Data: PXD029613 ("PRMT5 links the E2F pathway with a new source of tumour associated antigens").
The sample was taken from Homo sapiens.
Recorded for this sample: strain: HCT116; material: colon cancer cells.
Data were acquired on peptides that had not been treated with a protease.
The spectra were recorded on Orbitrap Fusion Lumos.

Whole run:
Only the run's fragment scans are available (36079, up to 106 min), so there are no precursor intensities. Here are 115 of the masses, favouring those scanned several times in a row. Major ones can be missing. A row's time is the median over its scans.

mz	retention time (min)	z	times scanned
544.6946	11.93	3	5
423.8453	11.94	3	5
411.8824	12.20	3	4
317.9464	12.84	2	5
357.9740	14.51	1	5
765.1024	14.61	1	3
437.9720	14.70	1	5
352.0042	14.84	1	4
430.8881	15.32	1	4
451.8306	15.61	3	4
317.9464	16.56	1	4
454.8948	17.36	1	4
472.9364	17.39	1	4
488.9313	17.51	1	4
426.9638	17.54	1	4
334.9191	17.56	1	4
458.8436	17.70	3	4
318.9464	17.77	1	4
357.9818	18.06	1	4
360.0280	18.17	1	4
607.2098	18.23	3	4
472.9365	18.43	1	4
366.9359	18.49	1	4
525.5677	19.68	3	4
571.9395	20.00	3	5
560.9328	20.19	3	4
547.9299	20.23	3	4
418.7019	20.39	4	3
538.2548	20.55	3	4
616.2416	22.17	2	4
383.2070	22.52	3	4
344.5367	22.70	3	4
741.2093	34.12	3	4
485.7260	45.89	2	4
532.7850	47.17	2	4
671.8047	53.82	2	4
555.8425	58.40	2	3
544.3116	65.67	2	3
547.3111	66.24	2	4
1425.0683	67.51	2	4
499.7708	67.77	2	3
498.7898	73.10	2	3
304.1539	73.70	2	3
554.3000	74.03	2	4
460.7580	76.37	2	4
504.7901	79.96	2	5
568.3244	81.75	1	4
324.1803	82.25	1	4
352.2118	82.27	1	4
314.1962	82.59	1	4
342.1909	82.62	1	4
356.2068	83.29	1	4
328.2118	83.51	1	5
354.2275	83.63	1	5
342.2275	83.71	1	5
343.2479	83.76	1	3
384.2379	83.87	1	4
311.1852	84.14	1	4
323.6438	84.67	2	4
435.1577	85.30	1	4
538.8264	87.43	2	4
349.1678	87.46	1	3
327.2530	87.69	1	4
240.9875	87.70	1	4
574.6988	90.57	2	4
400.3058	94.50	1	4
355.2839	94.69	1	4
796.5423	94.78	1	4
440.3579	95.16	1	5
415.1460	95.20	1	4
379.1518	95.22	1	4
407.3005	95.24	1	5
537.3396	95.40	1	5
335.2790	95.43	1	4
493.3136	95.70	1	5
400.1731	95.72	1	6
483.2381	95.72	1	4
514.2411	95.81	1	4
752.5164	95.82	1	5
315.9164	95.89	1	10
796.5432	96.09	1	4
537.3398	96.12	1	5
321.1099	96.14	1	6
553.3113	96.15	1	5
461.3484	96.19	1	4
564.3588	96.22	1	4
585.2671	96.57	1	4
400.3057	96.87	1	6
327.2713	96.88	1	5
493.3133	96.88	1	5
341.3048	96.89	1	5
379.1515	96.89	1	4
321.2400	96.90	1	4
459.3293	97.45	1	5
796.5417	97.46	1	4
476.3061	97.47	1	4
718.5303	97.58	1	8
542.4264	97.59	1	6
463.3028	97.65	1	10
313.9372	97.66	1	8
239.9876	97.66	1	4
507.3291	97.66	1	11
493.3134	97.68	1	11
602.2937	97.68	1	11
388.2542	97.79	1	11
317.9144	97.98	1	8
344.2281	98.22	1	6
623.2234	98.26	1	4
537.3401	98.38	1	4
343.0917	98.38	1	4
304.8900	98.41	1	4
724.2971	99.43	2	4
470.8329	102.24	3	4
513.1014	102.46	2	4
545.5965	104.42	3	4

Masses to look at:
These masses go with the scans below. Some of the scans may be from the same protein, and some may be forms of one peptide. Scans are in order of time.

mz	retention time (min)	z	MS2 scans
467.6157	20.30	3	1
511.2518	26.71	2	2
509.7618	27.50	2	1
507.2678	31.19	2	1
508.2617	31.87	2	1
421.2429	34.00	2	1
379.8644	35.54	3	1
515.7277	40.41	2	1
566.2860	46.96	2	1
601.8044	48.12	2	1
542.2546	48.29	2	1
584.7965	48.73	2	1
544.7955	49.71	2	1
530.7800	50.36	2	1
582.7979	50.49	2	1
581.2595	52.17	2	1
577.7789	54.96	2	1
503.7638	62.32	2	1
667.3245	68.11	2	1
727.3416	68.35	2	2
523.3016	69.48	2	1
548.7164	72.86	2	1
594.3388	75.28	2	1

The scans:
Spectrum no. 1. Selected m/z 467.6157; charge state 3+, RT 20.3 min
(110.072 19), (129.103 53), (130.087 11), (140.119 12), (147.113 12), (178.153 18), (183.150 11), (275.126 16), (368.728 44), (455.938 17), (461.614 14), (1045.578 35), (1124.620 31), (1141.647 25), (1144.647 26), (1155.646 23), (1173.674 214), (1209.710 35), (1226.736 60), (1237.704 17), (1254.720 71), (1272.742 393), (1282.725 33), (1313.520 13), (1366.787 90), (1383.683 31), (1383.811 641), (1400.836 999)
Peak annotations:
129.10  y1-H2O
130.09  y1-NH3
147.11  y1
461.61  parent-H2O^3+
1045.58  y8
1124.62  b9-NH3
1141.65  b9
1173.67  y9
1226.74  a10
1237.70  b10-NH3
1254.72  b10
1272.74  y10
1400.84  parent
Top candidate: KVKSREREQIK
Estimated probability: 0.99
From: Keratin, type II cytoskeletal 1 (KRT1, P04264) (or a close relative), a common contaminant

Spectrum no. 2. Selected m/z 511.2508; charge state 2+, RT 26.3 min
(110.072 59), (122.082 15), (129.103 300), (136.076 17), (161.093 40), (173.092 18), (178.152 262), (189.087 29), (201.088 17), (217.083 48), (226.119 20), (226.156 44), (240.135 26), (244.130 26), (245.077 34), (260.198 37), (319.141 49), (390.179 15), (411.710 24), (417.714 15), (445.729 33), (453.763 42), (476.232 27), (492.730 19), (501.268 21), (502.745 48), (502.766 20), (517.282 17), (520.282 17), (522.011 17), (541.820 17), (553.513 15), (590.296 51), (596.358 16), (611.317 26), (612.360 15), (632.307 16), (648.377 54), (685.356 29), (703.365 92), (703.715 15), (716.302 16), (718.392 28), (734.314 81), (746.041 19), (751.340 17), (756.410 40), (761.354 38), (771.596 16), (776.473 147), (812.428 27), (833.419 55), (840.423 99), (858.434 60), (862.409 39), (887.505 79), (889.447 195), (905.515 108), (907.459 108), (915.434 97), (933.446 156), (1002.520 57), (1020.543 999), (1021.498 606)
Peak annotations: -
Top candidate: no reliable match

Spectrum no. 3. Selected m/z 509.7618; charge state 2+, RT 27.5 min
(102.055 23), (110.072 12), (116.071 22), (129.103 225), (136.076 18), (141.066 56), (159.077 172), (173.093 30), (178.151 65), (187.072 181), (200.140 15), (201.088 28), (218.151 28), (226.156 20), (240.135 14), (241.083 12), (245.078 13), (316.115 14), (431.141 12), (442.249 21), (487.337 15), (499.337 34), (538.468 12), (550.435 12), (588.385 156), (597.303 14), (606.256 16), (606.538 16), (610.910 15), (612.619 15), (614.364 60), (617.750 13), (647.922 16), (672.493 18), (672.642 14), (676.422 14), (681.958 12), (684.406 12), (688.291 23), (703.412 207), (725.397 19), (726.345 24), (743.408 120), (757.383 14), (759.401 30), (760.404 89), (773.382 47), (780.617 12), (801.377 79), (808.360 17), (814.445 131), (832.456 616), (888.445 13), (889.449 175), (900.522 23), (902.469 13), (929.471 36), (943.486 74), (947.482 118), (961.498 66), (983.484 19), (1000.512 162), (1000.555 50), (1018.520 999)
Peak annotations:
102.06  E immonium
159.08  a2
187.07  b2
200.14  y2-H2O
218.15  y2
316.12  b3
431.14  b4
487.34  y4
499.34  int(TRLK)
588.39  y5
688.29  b6
703.41  y6
773.38  a7
801.38  b7
814.45  y7-H2O
832.46  y7
929.47  b8
943.49  y8-H2O
961.50  y8
1018.52  parent
Top candidate: GEEDTRLKA
Estimated probability: 0.99
From: Kinetochore protein Spc24 (SPC24, Q8NBT2)

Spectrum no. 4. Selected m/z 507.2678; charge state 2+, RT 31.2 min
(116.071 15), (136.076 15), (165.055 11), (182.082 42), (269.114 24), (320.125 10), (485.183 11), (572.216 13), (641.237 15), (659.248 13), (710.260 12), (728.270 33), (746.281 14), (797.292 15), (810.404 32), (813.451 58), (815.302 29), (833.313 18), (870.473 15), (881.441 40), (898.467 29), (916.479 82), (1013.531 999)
Peak annotations:
116.07  y1
810.40  b7-NH3
813.45  y7
870.47  a8
881.44  b8-NH3
898.47  b8
1013.53  parent
Top candidate: AERRGWAAP
Estimated probability: 0.90
From: Haloacid dehalogenase-like hydrolase domain-containing 5 (HDHD5, Q9BXW7)
Further peaks fit a co-eluting peptide: HTDMSSSSY, 2+, precursor 507.70. Ions: y1 182.08, y2 269.11, b4 485.18, b5 572.22, b6 659.25, b7 746.28, b8 833.31

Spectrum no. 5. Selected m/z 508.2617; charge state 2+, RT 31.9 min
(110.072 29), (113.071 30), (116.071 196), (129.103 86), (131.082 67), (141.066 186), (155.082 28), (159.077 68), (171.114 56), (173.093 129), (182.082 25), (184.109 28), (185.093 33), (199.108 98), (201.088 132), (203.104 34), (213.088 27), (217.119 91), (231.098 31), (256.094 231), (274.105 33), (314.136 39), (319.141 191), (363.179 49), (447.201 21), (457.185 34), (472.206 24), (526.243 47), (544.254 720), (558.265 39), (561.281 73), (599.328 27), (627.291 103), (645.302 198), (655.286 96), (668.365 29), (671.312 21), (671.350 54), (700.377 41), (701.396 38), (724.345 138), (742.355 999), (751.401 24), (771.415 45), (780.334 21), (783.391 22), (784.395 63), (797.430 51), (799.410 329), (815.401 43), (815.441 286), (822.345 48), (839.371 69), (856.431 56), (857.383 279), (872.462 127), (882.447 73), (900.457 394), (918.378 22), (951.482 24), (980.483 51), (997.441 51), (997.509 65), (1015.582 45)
Peak annotations:
116.07  y1
173.09  a2
199.11  y2-H2O
201.09  b2
217.12  y2
558.27  b5
671.35  b6
701.40  y6
771.42  a7
797.43  y7-H2O
799.41  b7
815.44  y7
872.46  a8
882.45  b8-H2O
900.46  b8
Top candidate: AENSRLQTP
Estimated probability: 0.99
From: Nestin (NES, P48681)
Further peaks fit a co-eluting peptide: GTDPTPQHY, 2+, precursor 508.23. Ions: b2 159.08, y1 182.08, b3 274.11, y2 319.14, y3 447.20, b5 472.21, y4 544.25, y5 645.30, y6 742.36, y7 857.38

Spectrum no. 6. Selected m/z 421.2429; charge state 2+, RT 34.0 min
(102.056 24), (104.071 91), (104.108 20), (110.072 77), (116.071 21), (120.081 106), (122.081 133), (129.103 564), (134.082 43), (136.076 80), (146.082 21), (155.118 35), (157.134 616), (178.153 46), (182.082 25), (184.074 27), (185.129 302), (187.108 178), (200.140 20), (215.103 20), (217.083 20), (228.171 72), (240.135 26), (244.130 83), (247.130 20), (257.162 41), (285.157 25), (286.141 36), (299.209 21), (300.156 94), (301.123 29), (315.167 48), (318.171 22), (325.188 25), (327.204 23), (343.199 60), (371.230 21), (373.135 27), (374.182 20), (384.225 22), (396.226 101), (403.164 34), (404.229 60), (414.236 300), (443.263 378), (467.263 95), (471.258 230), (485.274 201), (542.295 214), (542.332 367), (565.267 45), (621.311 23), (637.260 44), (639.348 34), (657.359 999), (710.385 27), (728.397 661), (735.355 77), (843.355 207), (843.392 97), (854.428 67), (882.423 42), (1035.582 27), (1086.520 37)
Peak annotations:
157.13  a2
185.13  b2
187.11  y2
200.14  int(KA)
215.10  int(DV)
228.17  int(VK)
244.13  y3
257.16  int(KAG)
286.14  int(ADV)
299.21  int(VKA)
300.16  b3
315.17  y4
343.20  int(DVK)
414.24  int(ADVK)
443.26  y5
542.33  y6
639.35  y7-H2O
657.36  y7
710.39  y8-H2O
728.40  y8
Top candidate: LADVKAGPA
Estimated probability: 0.99
From: Pro-adrenomedullin (ADM, P35318)

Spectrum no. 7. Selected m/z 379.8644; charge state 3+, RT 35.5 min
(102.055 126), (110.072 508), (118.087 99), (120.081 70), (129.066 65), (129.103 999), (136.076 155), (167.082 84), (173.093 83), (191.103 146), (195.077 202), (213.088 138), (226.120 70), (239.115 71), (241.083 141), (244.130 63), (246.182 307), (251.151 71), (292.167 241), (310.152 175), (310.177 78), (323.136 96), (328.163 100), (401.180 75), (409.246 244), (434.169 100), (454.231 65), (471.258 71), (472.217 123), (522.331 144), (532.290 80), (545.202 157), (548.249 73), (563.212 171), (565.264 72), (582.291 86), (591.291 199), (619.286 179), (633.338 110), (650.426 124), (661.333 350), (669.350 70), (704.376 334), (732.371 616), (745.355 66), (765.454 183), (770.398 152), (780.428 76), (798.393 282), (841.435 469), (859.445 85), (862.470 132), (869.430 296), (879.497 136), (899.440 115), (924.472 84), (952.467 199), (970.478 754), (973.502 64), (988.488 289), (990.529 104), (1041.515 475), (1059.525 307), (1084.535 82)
Peak annotations:
102.06  a1
118.09  y1
136.08  Y immonium
241.08  b2-H2O
246.18  y2
409.25  y3
522.33  y4
650.43  y5
765.45  y6
862.47  y7-NH3
879.50  y7
990.53  y8-H2O
Top candidate: EENDKLYKV
Estimated probability: 0.99
From: Nesprin-2 (SYNE2, Q8WXH0)

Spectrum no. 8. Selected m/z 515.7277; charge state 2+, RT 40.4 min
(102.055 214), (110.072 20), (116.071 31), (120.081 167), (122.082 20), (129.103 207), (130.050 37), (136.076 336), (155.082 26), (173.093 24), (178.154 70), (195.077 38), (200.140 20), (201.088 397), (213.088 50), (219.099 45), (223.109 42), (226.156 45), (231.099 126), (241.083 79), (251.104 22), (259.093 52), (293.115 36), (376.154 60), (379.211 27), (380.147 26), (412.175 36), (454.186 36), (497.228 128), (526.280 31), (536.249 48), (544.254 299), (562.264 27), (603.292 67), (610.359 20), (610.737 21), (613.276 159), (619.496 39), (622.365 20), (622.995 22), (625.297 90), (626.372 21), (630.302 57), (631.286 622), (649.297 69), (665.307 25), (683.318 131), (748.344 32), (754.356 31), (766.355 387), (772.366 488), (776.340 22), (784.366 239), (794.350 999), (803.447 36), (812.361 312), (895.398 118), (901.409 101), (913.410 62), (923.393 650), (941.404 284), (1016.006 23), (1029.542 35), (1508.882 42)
Peak annotations:
102.06  a1
120.08  F immonium
136.08  Y immonium
201.09  y2-H2O
219.10  y2
223.11  int(SY-CO)
231.10  a2
241.08  b2-H2O
251.10  int(SY)
259.09  b2
293.12  int(YE)
380.15  int(SYE)
536.25  int(RSYE)
544.25  b4-H2O
562.26  b4
625.30  y5
631.29  b5-H2O
649.30  b5
754.36  y6-H2O
772.37  y6
784.37  a6
794.35  b6-H2O
812.36  b6
901.41  y7
913.41  a7
923.39  b7-H2O
941.40  b7
Top candidate: EEFRSYEA
Estimated probability: 0.99
From: Roquin-2 (RC3H2, Q9HBD1)

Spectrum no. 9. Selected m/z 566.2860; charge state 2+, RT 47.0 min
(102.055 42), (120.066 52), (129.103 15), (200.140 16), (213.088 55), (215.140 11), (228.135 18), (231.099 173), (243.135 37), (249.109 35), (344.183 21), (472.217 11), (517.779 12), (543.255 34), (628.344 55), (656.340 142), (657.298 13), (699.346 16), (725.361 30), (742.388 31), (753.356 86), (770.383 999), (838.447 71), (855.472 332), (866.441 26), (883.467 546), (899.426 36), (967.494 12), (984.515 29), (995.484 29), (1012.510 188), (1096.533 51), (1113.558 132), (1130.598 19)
Peak annotations:
102.06  y1-H2O
120.07  y1
200.14  int(LN-CO)
215.14  int(IE-CO)
228.14  int(LN)
231.10  y2-H2O
243.14  int(IE)
249.11  y2
344.18  y3-H2O
472.22  b4
543.26  b5
628.34  a6
656.34  b6
742.39  a7
753.36  b7-NH3
770.38  b7
855.47  a8
866.44  b8-NH3
883.47  b8
984.52  a9
995.48  b9-NH3
1012.51  b9
Top candidate: AERDALNIET
Estimated probability: 0.99
From: Annexin A2 (ANXA2, P07355) (or a close relative)

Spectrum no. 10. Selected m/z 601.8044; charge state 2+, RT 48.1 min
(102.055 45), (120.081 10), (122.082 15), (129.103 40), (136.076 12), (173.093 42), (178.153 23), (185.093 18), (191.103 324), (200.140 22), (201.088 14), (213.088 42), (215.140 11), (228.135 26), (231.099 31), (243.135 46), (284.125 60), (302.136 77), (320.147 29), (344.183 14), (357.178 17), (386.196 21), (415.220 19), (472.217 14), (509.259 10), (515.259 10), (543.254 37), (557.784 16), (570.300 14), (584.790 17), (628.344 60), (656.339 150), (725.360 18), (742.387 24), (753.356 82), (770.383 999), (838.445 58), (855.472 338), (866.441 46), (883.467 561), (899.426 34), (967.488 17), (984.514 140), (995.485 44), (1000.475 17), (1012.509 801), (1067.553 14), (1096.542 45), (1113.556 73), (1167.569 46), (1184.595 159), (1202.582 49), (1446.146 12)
Relative to scan 9, this peptide measures about 71.04 Da heavier. Recurring here: that scan's b4, b5, b6, b7, b8 and b9. Moved by the same mass: scan 9's y1 to 191.10 (y2 here), y2 to 320.15 (y3 here).
Peak annotations:
102.06  E immonium
173.09  a2
191.10  y2
200.14  int(LN-CO)
201.09  b2
213.09  int(ET-H2O)
215.14  int(IE-CO)
228.14  int(LN)
231.10  int(ET)
243.14  int(IE)
302.14  y3-H2O
320.15  y3
344.18  int(IET)
357.18  int(NIE)
415.22  y4-H2O
472.22  b4
515.26  a5
543.25  b5
628.34  a6
656.34  b6
742.39  a7
753.36  b7-NH3
770.38  b7
855.47  a8
866.44  b8-NH3
883.47  b8
984.51  y9-H2O
995.49  b9-NH3
1012.51  b9
1113.56  b10
Top candidate: AERDALNIETA
Estimated probability: 0.99
From: Annexin A2 (ANXA2, P07355) (or a close relative)

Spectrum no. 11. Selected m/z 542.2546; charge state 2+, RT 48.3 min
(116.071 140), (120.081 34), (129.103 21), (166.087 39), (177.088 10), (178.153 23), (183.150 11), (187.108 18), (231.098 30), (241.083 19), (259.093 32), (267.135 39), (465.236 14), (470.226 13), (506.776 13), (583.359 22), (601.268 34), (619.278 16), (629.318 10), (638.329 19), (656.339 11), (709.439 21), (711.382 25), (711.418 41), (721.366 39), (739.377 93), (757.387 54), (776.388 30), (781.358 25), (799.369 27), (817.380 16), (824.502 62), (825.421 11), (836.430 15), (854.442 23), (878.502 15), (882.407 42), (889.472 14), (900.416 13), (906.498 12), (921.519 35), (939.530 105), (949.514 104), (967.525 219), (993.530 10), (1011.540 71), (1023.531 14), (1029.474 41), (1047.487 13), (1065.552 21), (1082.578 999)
Peak annotations:
120.08  F immonium
166.09  y1
231.10  a2
241.08  b2-H2O
259.09  b2
267.14  y2
465.24  y4
470.23  b4-H2O
601.27  b5-H2O
619.28  b5
799.37  b7-H2O
817.38  b7
825.42  y7
900.42  b8-H2O
Top candidate: EEKTMPTTF
Estimated probability: 0.90
From: Asparagine synthetase domain-containing protein 1 (ASNSD1, Q9NWL6)

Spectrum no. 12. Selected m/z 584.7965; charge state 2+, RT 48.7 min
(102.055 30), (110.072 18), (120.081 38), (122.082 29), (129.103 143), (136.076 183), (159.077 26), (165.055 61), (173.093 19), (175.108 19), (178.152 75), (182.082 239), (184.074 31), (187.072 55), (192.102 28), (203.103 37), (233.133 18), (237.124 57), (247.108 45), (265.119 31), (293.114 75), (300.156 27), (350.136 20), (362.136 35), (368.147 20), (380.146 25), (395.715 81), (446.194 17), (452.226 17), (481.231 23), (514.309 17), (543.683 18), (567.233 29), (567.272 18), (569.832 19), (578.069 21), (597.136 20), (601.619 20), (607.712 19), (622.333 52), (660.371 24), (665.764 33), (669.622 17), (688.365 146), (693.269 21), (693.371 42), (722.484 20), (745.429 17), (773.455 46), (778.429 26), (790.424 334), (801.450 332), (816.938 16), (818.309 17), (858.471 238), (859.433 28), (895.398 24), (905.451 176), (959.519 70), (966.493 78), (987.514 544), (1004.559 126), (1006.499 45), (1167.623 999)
Peak annotations:
102.06  E immonium
136.08  Y immonium
175.11  a2
182.08  y1
203.10  b2
293.11  y2-H2O
300.16  int(LGE)
350.14  y3-H2O
368.15  y3
481.23  y4
660.37  a6
688.37  b6
773.46  a7
801.45  b7
858.47  b8
959.52  a9
966.49  y8
987.51  b9
Top candidate: TTERTVLGEY
Estimated probability: 0.99
From: Protein TASOR (TASOR, Q9UK61)
Further peaks fit a co-eluting peptide: YTDPAGLRNY, 2+, precursor 585.28. Ions: b2 265.12, b3 380.15, y3 452.23, y5 622.33, y6 693.37, y7 790.42, y8 905.45, y9 1006.50

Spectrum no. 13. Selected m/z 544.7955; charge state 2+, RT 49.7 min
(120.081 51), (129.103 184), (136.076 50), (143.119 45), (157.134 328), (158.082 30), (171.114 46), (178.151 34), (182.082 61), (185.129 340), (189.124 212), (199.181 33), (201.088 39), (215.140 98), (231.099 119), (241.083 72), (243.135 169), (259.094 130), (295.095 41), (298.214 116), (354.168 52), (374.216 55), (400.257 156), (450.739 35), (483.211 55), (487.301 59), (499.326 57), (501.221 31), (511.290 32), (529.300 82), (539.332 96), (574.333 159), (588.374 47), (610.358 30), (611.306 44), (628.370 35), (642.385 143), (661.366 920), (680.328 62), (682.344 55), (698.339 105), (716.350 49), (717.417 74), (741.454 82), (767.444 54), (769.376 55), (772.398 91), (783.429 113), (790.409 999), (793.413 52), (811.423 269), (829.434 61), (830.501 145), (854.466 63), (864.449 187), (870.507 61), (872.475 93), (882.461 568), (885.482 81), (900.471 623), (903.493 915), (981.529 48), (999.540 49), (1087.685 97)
Peak annotations:
171.11  y2-H2O
189.12  y2
231.10  a2
241.08  b2-H2O
259.09  b2
354.17  b3-H2O
400.26  int(KSIA)
450.74  b8^2+
483.21  b4-H2O
501.22  b4
588.37  y6
611.31  b5-H2O
698.34  b6-H2O
716.35  b6
717.42  y7
811.42  b7-H2O
829.43  b7
830.50  y8
872.48  a8
882.46  b8-H2O
900.47  b8
981.53  b9-H2O
999.54  b9
Top candidate: EELEKSIAVA
Estimated probability: 0.99
From: Serine/threonine-protein kinase 26 (STK26, Q9P289)
Further peaks fit a co-eluting peptide: ALLESSLRQA, 2+, precursor 544.31. Ions: b2 185.13, b3 298.21, y3 374.22, y4 487.30, y5 574.33, y6 661.37, y7 790.41, b8 870.51, y8 903.49

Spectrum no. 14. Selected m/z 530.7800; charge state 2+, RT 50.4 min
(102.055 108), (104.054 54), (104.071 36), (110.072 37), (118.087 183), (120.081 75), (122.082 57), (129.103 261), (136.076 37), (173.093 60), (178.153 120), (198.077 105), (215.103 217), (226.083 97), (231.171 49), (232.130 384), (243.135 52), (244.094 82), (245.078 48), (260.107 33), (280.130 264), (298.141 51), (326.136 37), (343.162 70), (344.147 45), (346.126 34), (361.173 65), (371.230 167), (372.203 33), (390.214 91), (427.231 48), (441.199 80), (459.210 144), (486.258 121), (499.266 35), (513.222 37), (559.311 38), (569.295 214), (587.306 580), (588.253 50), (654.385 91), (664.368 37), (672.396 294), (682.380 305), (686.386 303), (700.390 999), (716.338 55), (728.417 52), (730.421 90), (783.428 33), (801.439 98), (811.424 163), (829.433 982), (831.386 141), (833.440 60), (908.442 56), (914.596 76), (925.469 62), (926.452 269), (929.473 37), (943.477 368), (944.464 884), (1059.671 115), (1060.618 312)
Peak annotations:
102.06  E immonium
118.09  y1
215.10  y2-NH3
226.08  int(EN-H2O)
232.13  y2
243.14  int(EL)
244.09  int(EN)
343.16  y3-H2O
344.15  y3-NH3
361.17  y3
371.23  int(KEL)
486.26  int(DKEL)
559.31  a5
569.30  b5-H2O
587.31  b5
672.40  a6
682.38  b6-H2O
700.39  b6
801.44  a7
811.42  b7-H2O
829.43  b7
925.47  b8-H2O
926.45  b8-NH3
943.48  b8
Top candidate: ITDKELENV
Estimated probability: 0.99
From: Phosphatidylinositol-3,5-bisphosphate 3-phosphatase MTMR4 (MTMR4, Q9NYA4)

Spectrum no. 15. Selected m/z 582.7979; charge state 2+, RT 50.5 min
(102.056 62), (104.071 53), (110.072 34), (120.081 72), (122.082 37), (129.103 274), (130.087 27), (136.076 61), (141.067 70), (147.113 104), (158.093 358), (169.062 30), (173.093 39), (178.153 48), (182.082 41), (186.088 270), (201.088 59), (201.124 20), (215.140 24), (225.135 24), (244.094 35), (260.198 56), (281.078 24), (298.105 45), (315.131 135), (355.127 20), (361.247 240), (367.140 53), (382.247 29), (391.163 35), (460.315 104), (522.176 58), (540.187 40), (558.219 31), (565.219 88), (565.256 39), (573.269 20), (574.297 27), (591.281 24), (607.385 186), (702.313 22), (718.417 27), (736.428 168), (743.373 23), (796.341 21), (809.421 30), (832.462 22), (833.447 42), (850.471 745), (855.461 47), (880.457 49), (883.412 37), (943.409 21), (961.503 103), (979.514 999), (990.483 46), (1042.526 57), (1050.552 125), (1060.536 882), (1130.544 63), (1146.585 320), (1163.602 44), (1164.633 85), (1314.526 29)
Peak annotations:
102.06  E immonium
120.08  F immonium
129.10  y1-H2O
130.09  y1-NH3
147.11  y1
158.09  a2
169.06  b2-NH3
173.09  int(AE-CO)
186.09  b2
201.09  int(AE)
201.12  int(VT)
215.14  int(TI)
244.09  int(EN)
260.20  y2
298.11  b3-NH3
315.13  b3
361.25  y3
391.16  int(NEF)
460.32  y4
558.22  b5
607.39  y5
718.42  y6-H2O
736.43  y6
832.46  y7-H2O
833.45  y7-NH3
850.47  y7
961.50  y8-H2O
979.51  y8
1050.55  y9
Top candidate: NAENEFVTIK
Estimated probability: 0.99
From: Keratin, type II cytoskeletal 1 (KRT1, P04264) (or a close relative), a common contaminant

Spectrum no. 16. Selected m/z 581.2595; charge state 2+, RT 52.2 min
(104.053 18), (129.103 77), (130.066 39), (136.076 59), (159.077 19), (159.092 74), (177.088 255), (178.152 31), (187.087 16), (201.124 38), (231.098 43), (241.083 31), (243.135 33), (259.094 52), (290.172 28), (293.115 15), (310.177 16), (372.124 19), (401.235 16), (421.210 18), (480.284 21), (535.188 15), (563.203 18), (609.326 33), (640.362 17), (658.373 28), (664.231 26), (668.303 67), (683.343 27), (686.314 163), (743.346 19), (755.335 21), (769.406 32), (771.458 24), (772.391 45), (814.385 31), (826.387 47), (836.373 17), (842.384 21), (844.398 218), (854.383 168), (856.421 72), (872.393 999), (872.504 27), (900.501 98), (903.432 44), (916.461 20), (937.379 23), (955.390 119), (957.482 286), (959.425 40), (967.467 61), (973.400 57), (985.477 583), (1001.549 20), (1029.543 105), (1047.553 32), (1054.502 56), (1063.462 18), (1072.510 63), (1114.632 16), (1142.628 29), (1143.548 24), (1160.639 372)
Peak annotations:
104.05  M immonium
136.08  Y immonium
231.10  a2
241.08  b2-H2O
259.09  b2
372.12  b3-H2O
480.28  y4
535.19  b4-H2O
609.33  y5
664.23  b5-H2O
772.39  y6
903.43  y7
955.39  b7-H2O
973.40  b7
Top candidate: EEMYEKYVA
Estimated probability: 0.90
From: Progesterone-induced-blocking factor 1 (PIBF1, Q8WXW3)

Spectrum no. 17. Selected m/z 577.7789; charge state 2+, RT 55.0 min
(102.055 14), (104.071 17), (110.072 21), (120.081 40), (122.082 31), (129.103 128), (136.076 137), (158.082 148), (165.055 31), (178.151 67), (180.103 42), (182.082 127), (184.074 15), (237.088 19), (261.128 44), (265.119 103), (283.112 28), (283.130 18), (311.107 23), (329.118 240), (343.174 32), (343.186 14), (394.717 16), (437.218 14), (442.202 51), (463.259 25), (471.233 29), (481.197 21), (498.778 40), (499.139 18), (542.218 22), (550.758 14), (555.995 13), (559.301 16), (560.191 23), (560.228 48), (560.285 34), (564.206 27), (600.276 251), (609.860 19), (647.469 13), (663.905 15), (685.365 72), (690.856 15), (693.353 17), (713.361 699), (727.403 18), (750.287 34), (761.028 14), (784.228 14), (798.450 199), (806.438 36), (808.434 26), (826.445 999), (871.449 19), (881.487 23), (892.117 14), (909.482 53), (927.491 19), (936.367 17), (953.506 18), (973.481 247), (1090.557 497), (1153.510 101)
Peak annotations:
102.06  E immonium
136.08  Y immonium
182.08  y1
261.13  int(LM[+15.9949])
265.12  y2-CH4SO
311.11  y2-H2O
329.12  y2
343.17  b3
442.20  y3
471.23  b4
600.28  b5
685.37  a6
713.36  b6
798.45  a7
808.43  b7-H2O
826.45  b7
909.48  b8-CH4SO
973.48  b8
Top candidate: RADQELLM[+15.9949]Y
Estimated probability: 0.99
From: Guanine nucleotide-binding protein G(I)/G(S)/G(T) subunit beta-2 (GNB2, P62879)

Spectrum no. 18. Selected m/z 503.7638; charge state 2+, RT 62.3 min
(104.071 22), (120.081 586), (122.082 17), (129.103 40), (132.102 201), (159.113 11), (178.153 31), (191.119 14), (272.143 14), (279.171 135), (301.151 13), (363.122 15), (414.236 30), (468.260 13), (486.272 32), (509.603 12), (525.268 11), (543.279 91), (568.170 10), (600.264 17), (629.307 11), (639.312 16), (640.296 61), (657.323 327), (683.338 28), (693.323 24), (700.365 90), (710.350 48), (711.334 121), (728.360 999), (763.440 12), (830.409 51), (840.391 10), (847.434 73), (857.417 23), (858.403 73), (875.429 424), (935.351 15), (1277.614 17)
Peak annotations:
120.08  F immonium
132.10  y1
272.14  b5^2+
279.17  y2
301.15  b3
414.24  b4
525.27  b5-H2O
543.28  b5
639.31  b6-H2O
640.30  b6-NH3
657.32  b6
700.37  a7
710.35  b7-H2O
711.33  b7-NH3
728.36  b7
847.43  a8
857.42  b8-H2O
858.40  b8-NH3
875.43  b8
Top candidate: KGDLENAFL
Estimated probability: 0.99
From: Annexin A2 (ANXA2, P07355) (or a close relative)

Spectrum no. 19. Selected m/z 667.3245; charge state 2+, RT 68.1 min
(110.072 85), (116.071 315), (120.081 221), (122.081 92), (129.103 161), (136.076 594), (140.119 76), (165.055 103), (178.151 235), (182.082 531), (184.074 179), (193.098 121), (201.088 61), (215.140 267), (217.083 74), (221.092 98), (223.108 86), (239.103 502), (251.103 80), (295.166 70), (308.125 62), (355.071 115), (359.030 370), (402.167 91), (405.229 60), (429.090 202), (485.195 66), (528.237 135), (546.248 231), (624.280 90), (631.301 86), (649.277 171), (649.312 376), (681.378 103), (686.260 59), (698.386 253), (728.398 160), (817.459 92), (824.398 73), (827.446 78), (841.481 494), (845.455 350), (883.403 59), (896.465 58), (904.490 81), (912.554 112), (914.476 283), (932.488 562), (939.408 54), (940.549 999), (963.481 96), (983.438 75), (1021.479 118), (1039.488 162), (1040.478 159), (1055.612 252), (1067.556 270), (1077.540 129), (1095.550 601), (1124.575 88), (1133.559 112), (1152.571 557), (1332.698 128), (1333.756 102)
Peak annotations:
120.08  F immonium
136.08  Y immonium
182.08  y1
201.09  b2
221.09  y2-H2O
239.10  y2
308.13  int(SYG)
402.17  y3
698.39  b6
817.46  a7
827.45  b7-H2O
845.46  b7
904.49  a8
914.48  b8-H2O
932.49  b8
1067.56  a9
1077.54  b9-H2O
1095.55  b9
1124.58  a10
1133.56  y9
1152.57  b10
Top candidate: EAERVLFSYGY
Estimated probability: 0.99
From: Progesterone-induced-blocking factor 1 (PIBF1, Q8WXW3)

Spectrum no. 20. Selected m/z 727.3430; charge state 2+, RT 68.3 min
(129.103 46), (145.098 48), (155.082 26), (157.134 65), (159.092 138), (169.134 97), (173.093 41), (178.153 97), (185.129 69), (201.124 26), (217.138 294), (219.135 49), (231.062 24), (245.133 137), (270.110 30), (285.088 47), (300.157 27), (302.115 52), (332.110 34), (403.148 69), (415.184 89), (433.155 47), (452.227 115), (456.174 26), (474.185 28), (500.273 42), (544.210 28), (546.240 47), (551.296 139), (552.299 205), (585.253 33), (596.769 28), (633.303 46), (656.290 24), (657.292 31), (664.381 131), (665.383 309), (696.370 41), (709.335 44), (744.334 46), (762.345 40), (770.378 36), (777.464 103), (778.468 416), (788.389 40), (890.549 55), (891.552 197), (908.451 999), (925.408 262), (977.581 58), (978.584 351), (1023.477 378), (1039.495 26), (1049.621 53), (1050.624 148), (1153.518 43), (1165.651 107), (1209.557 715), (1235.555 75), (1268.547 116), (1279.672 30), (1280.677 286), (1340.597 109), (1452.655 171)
Peak annotations:
159.09  W immonium
201.12  y2-H2O
217.14  a2
219.14  y2
245.13  b2
433.16  int(MWD)
546.24  b4
596.77  y10-NH3^2+
696.37  y6
908.45  y8
1023.48  y9
1209.56  y10
1235.56  b10
1340.60  y11
Top candidate: IMWDPDRYGTTV
Estimated probability: 0.99
From: MAGUK p55 subfamily member 2 (MPP2, Q14168)

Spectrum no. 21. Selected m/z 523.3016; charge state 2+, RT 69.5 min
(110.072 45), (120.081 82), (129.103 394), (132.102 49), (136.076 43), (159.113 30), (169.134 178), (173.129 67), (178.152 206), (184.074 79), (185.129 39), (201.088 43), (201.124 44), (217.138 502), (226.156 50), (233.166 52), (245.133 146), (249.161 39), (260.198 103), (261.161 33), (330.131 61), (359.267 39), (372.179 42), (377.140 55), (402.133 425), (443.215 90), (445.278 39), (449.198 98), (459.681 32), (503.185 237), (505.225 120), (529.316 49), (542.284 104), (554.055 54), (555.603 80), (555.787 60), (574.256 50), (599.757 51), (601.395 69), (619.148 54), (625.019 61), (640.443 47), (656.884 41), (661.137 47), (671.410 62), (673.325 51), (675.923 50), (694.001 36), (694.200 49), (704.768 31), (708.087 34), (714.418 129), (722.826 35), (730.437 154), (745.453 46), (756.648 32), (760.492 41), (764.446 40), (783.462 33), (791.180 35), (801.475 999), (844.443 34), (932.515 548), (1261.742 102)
Peak annotations:
132.10  y1
217.14  a2
245.13  b2
260.20  y2
330.13  int(AEE)
359.27  y3
372.18  int(EEL)
443.22  int(AEEL)
574.26  b5
601.40  y5
730.44  y6
783.46  y7-H2O
801.48  y7
932.52  y8
Top candidate: IMAEELVKL
Estimated probability: 0.99
From: TATA element modulatory factor (TMF1, P82094)

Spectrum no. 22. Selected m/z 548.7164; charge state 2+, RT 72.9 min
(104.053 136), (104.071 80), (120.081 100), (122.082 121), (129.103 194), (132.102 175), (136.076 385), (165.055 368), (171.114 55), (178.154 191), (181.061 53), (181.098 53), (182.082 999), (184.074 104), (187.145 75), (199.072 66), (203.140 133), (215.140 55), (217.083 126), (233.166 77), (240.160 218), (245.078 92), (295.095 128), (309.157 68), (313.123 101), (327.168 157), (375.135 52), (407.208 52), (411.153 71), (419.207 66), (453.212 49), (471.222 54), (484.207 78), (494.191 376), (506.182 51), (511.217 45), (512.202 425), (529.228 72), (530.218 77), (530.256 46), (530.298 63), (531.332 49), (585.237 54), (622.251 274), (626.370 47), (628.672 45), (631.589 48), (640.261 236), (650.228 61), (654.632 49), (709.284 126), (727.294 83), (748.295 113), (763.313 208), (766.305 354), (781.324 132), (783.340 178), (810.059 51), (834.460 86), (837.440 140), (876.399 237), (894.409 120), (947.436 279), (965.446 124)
Peak annotations:
104.05  M immonium
136.08  Y immonium
181.06  b2-H2O
182.08  y1
199.07  b2
309.16  int(PTQ-H2O)
313.12  y2
327.17  int(PTQ)
411.15  b4
471.22  int(PTQSG)
484.21  a5
494.19  b5-H2O
512.20  b5
585.24  y5
622.25  b6-H2O
640.26  b6
709.28  b7-H2O
727.29  b7
766.31  b8-H2O
783.34  y7
Top candidate: [-17.0265]-QSDPTQSGMY
Estimated probability: 0.99
From: HMG box-containing protein 1 (HBP1, O60381)

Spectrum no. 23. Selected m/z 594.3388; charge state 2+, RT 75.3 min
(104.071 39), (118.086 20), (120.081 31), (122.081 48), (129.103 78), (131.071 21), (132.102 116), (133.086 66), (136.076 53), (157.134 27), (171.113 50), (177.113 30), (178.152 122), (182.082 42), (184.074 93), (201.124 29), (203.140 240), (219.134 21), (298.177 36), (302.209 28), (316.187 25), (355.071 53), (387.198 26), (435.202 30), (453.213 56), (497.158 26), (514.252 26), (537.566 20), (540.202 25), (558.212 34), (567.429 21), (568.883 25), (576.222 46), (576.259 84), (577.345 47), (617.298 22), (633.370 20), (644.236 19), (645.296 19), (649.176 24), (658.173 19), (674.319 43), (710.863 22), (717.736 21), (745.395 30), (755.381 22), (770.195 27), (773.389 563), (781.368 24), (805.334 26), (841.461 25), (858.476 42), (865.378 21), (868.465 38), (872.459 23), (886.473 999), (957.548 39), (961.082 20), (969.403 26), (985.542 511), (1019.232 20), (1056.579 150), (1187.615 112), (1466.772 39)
Peak annotations:
132.10  y1
171.11  int(VA)
203.14  y2
302.21  y3
387.20  b7^2+
617.30  b5
674.32  b6
745.40  a7
755.38  b7-H2O
773.39  b7
858.48  a8
868.47  b8-H2O
886.47  b8
957.55  a9
985.54  b9
1056.58  b10
Top candidate: KMLDEGVIVAL
Estimated probability: 0.99
From: Probable imidazolonepropionase (AMDHD1, Q96NU7)

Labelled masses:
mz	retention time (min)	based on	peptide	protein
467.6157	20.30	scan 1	KVKSREREQIK	KRT1 (or a close relative), a contaminant
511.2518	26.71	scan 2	unknown	-
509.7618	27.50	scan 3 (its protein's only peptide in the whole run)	GEEDTRLKA	SPC24 (rests on one peptide)
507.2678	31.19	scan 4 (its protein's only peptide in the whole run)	AERRGWAAP	HDHD5 (rests on one peptide)
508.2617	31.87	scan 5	AENSRLQTP	NES
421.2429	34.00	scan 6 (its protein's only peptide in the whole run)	LADVKAGPA	ADM (rests on one peptide)
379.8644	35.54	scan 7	EENDKLYKV	SYNE2
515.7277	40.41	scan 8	EEFRSYEA	RC3H2
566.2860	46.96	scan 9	AERDALNIET	ANXA2 (or a close relative)
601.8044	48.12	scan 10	AERDALNIETA	ANXA2 (or a close relative)
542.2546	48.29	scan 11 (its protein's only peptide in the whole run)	EEKTMPTTF	ASNSD1 (rests on one peptide)
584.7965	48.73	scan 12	TTERTVLGEY	TASOR
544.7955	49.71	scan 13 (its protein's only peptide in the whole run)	EELEKSIAVA	STK26 (rests on one peptide)
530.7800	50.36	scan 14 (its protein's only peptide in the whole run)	ITDKELENV	MTMR4 (rests on one peptide)
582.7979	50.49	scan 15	NAENEFVTIK	KRT1 (or a close relative), a contaminant
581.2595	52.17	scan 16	EEMYEKYVA	PIBF1
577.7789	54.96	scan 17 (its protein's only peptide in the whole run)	RADQELLM[+15.9949]Y	GNB2 (rests on one peptide)
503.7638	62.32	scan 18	KGDLENAFL	ANXA2 (or a close relative)
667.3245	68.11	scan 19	EAERVLFSYGY	PIBF1
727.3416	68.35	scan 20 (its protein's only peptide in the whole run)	IMWDPDRYGTTV	MPP2 (rests on one peptide)
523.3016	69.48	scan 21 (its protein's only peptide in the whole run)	IMAEELVKL	TMF1 (rests on one peptide)
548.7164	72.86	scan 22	[-17.0265]-QSDPTQSGMY	HBP1
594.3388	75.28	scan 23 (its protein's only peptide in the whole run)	KMLDEGVIVAL	AMDHD1 (rests on one peptide)

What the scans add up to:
- Scans 1 and 15: 2 peptides of Keratin, type II cytoskeletal 1 (KRT1, P04264), a common contaminant. These scans cover residues 175-185 and 279-288 of its 644 residues.
- Scans 9, 10 and 18: 3 peptides of Annexin A2 (ANXA2, P07355). These scans cover residues 35-45 and 249-257 of its 339 residues. Each could also come from a close relative.
- Scans 16 and 19: 2 peptides of Progesterone-induced-blocking factor 1 (PIBF1, Q8WXW3). These scans cover residues 356-364 and 552-562 of its 757 residues.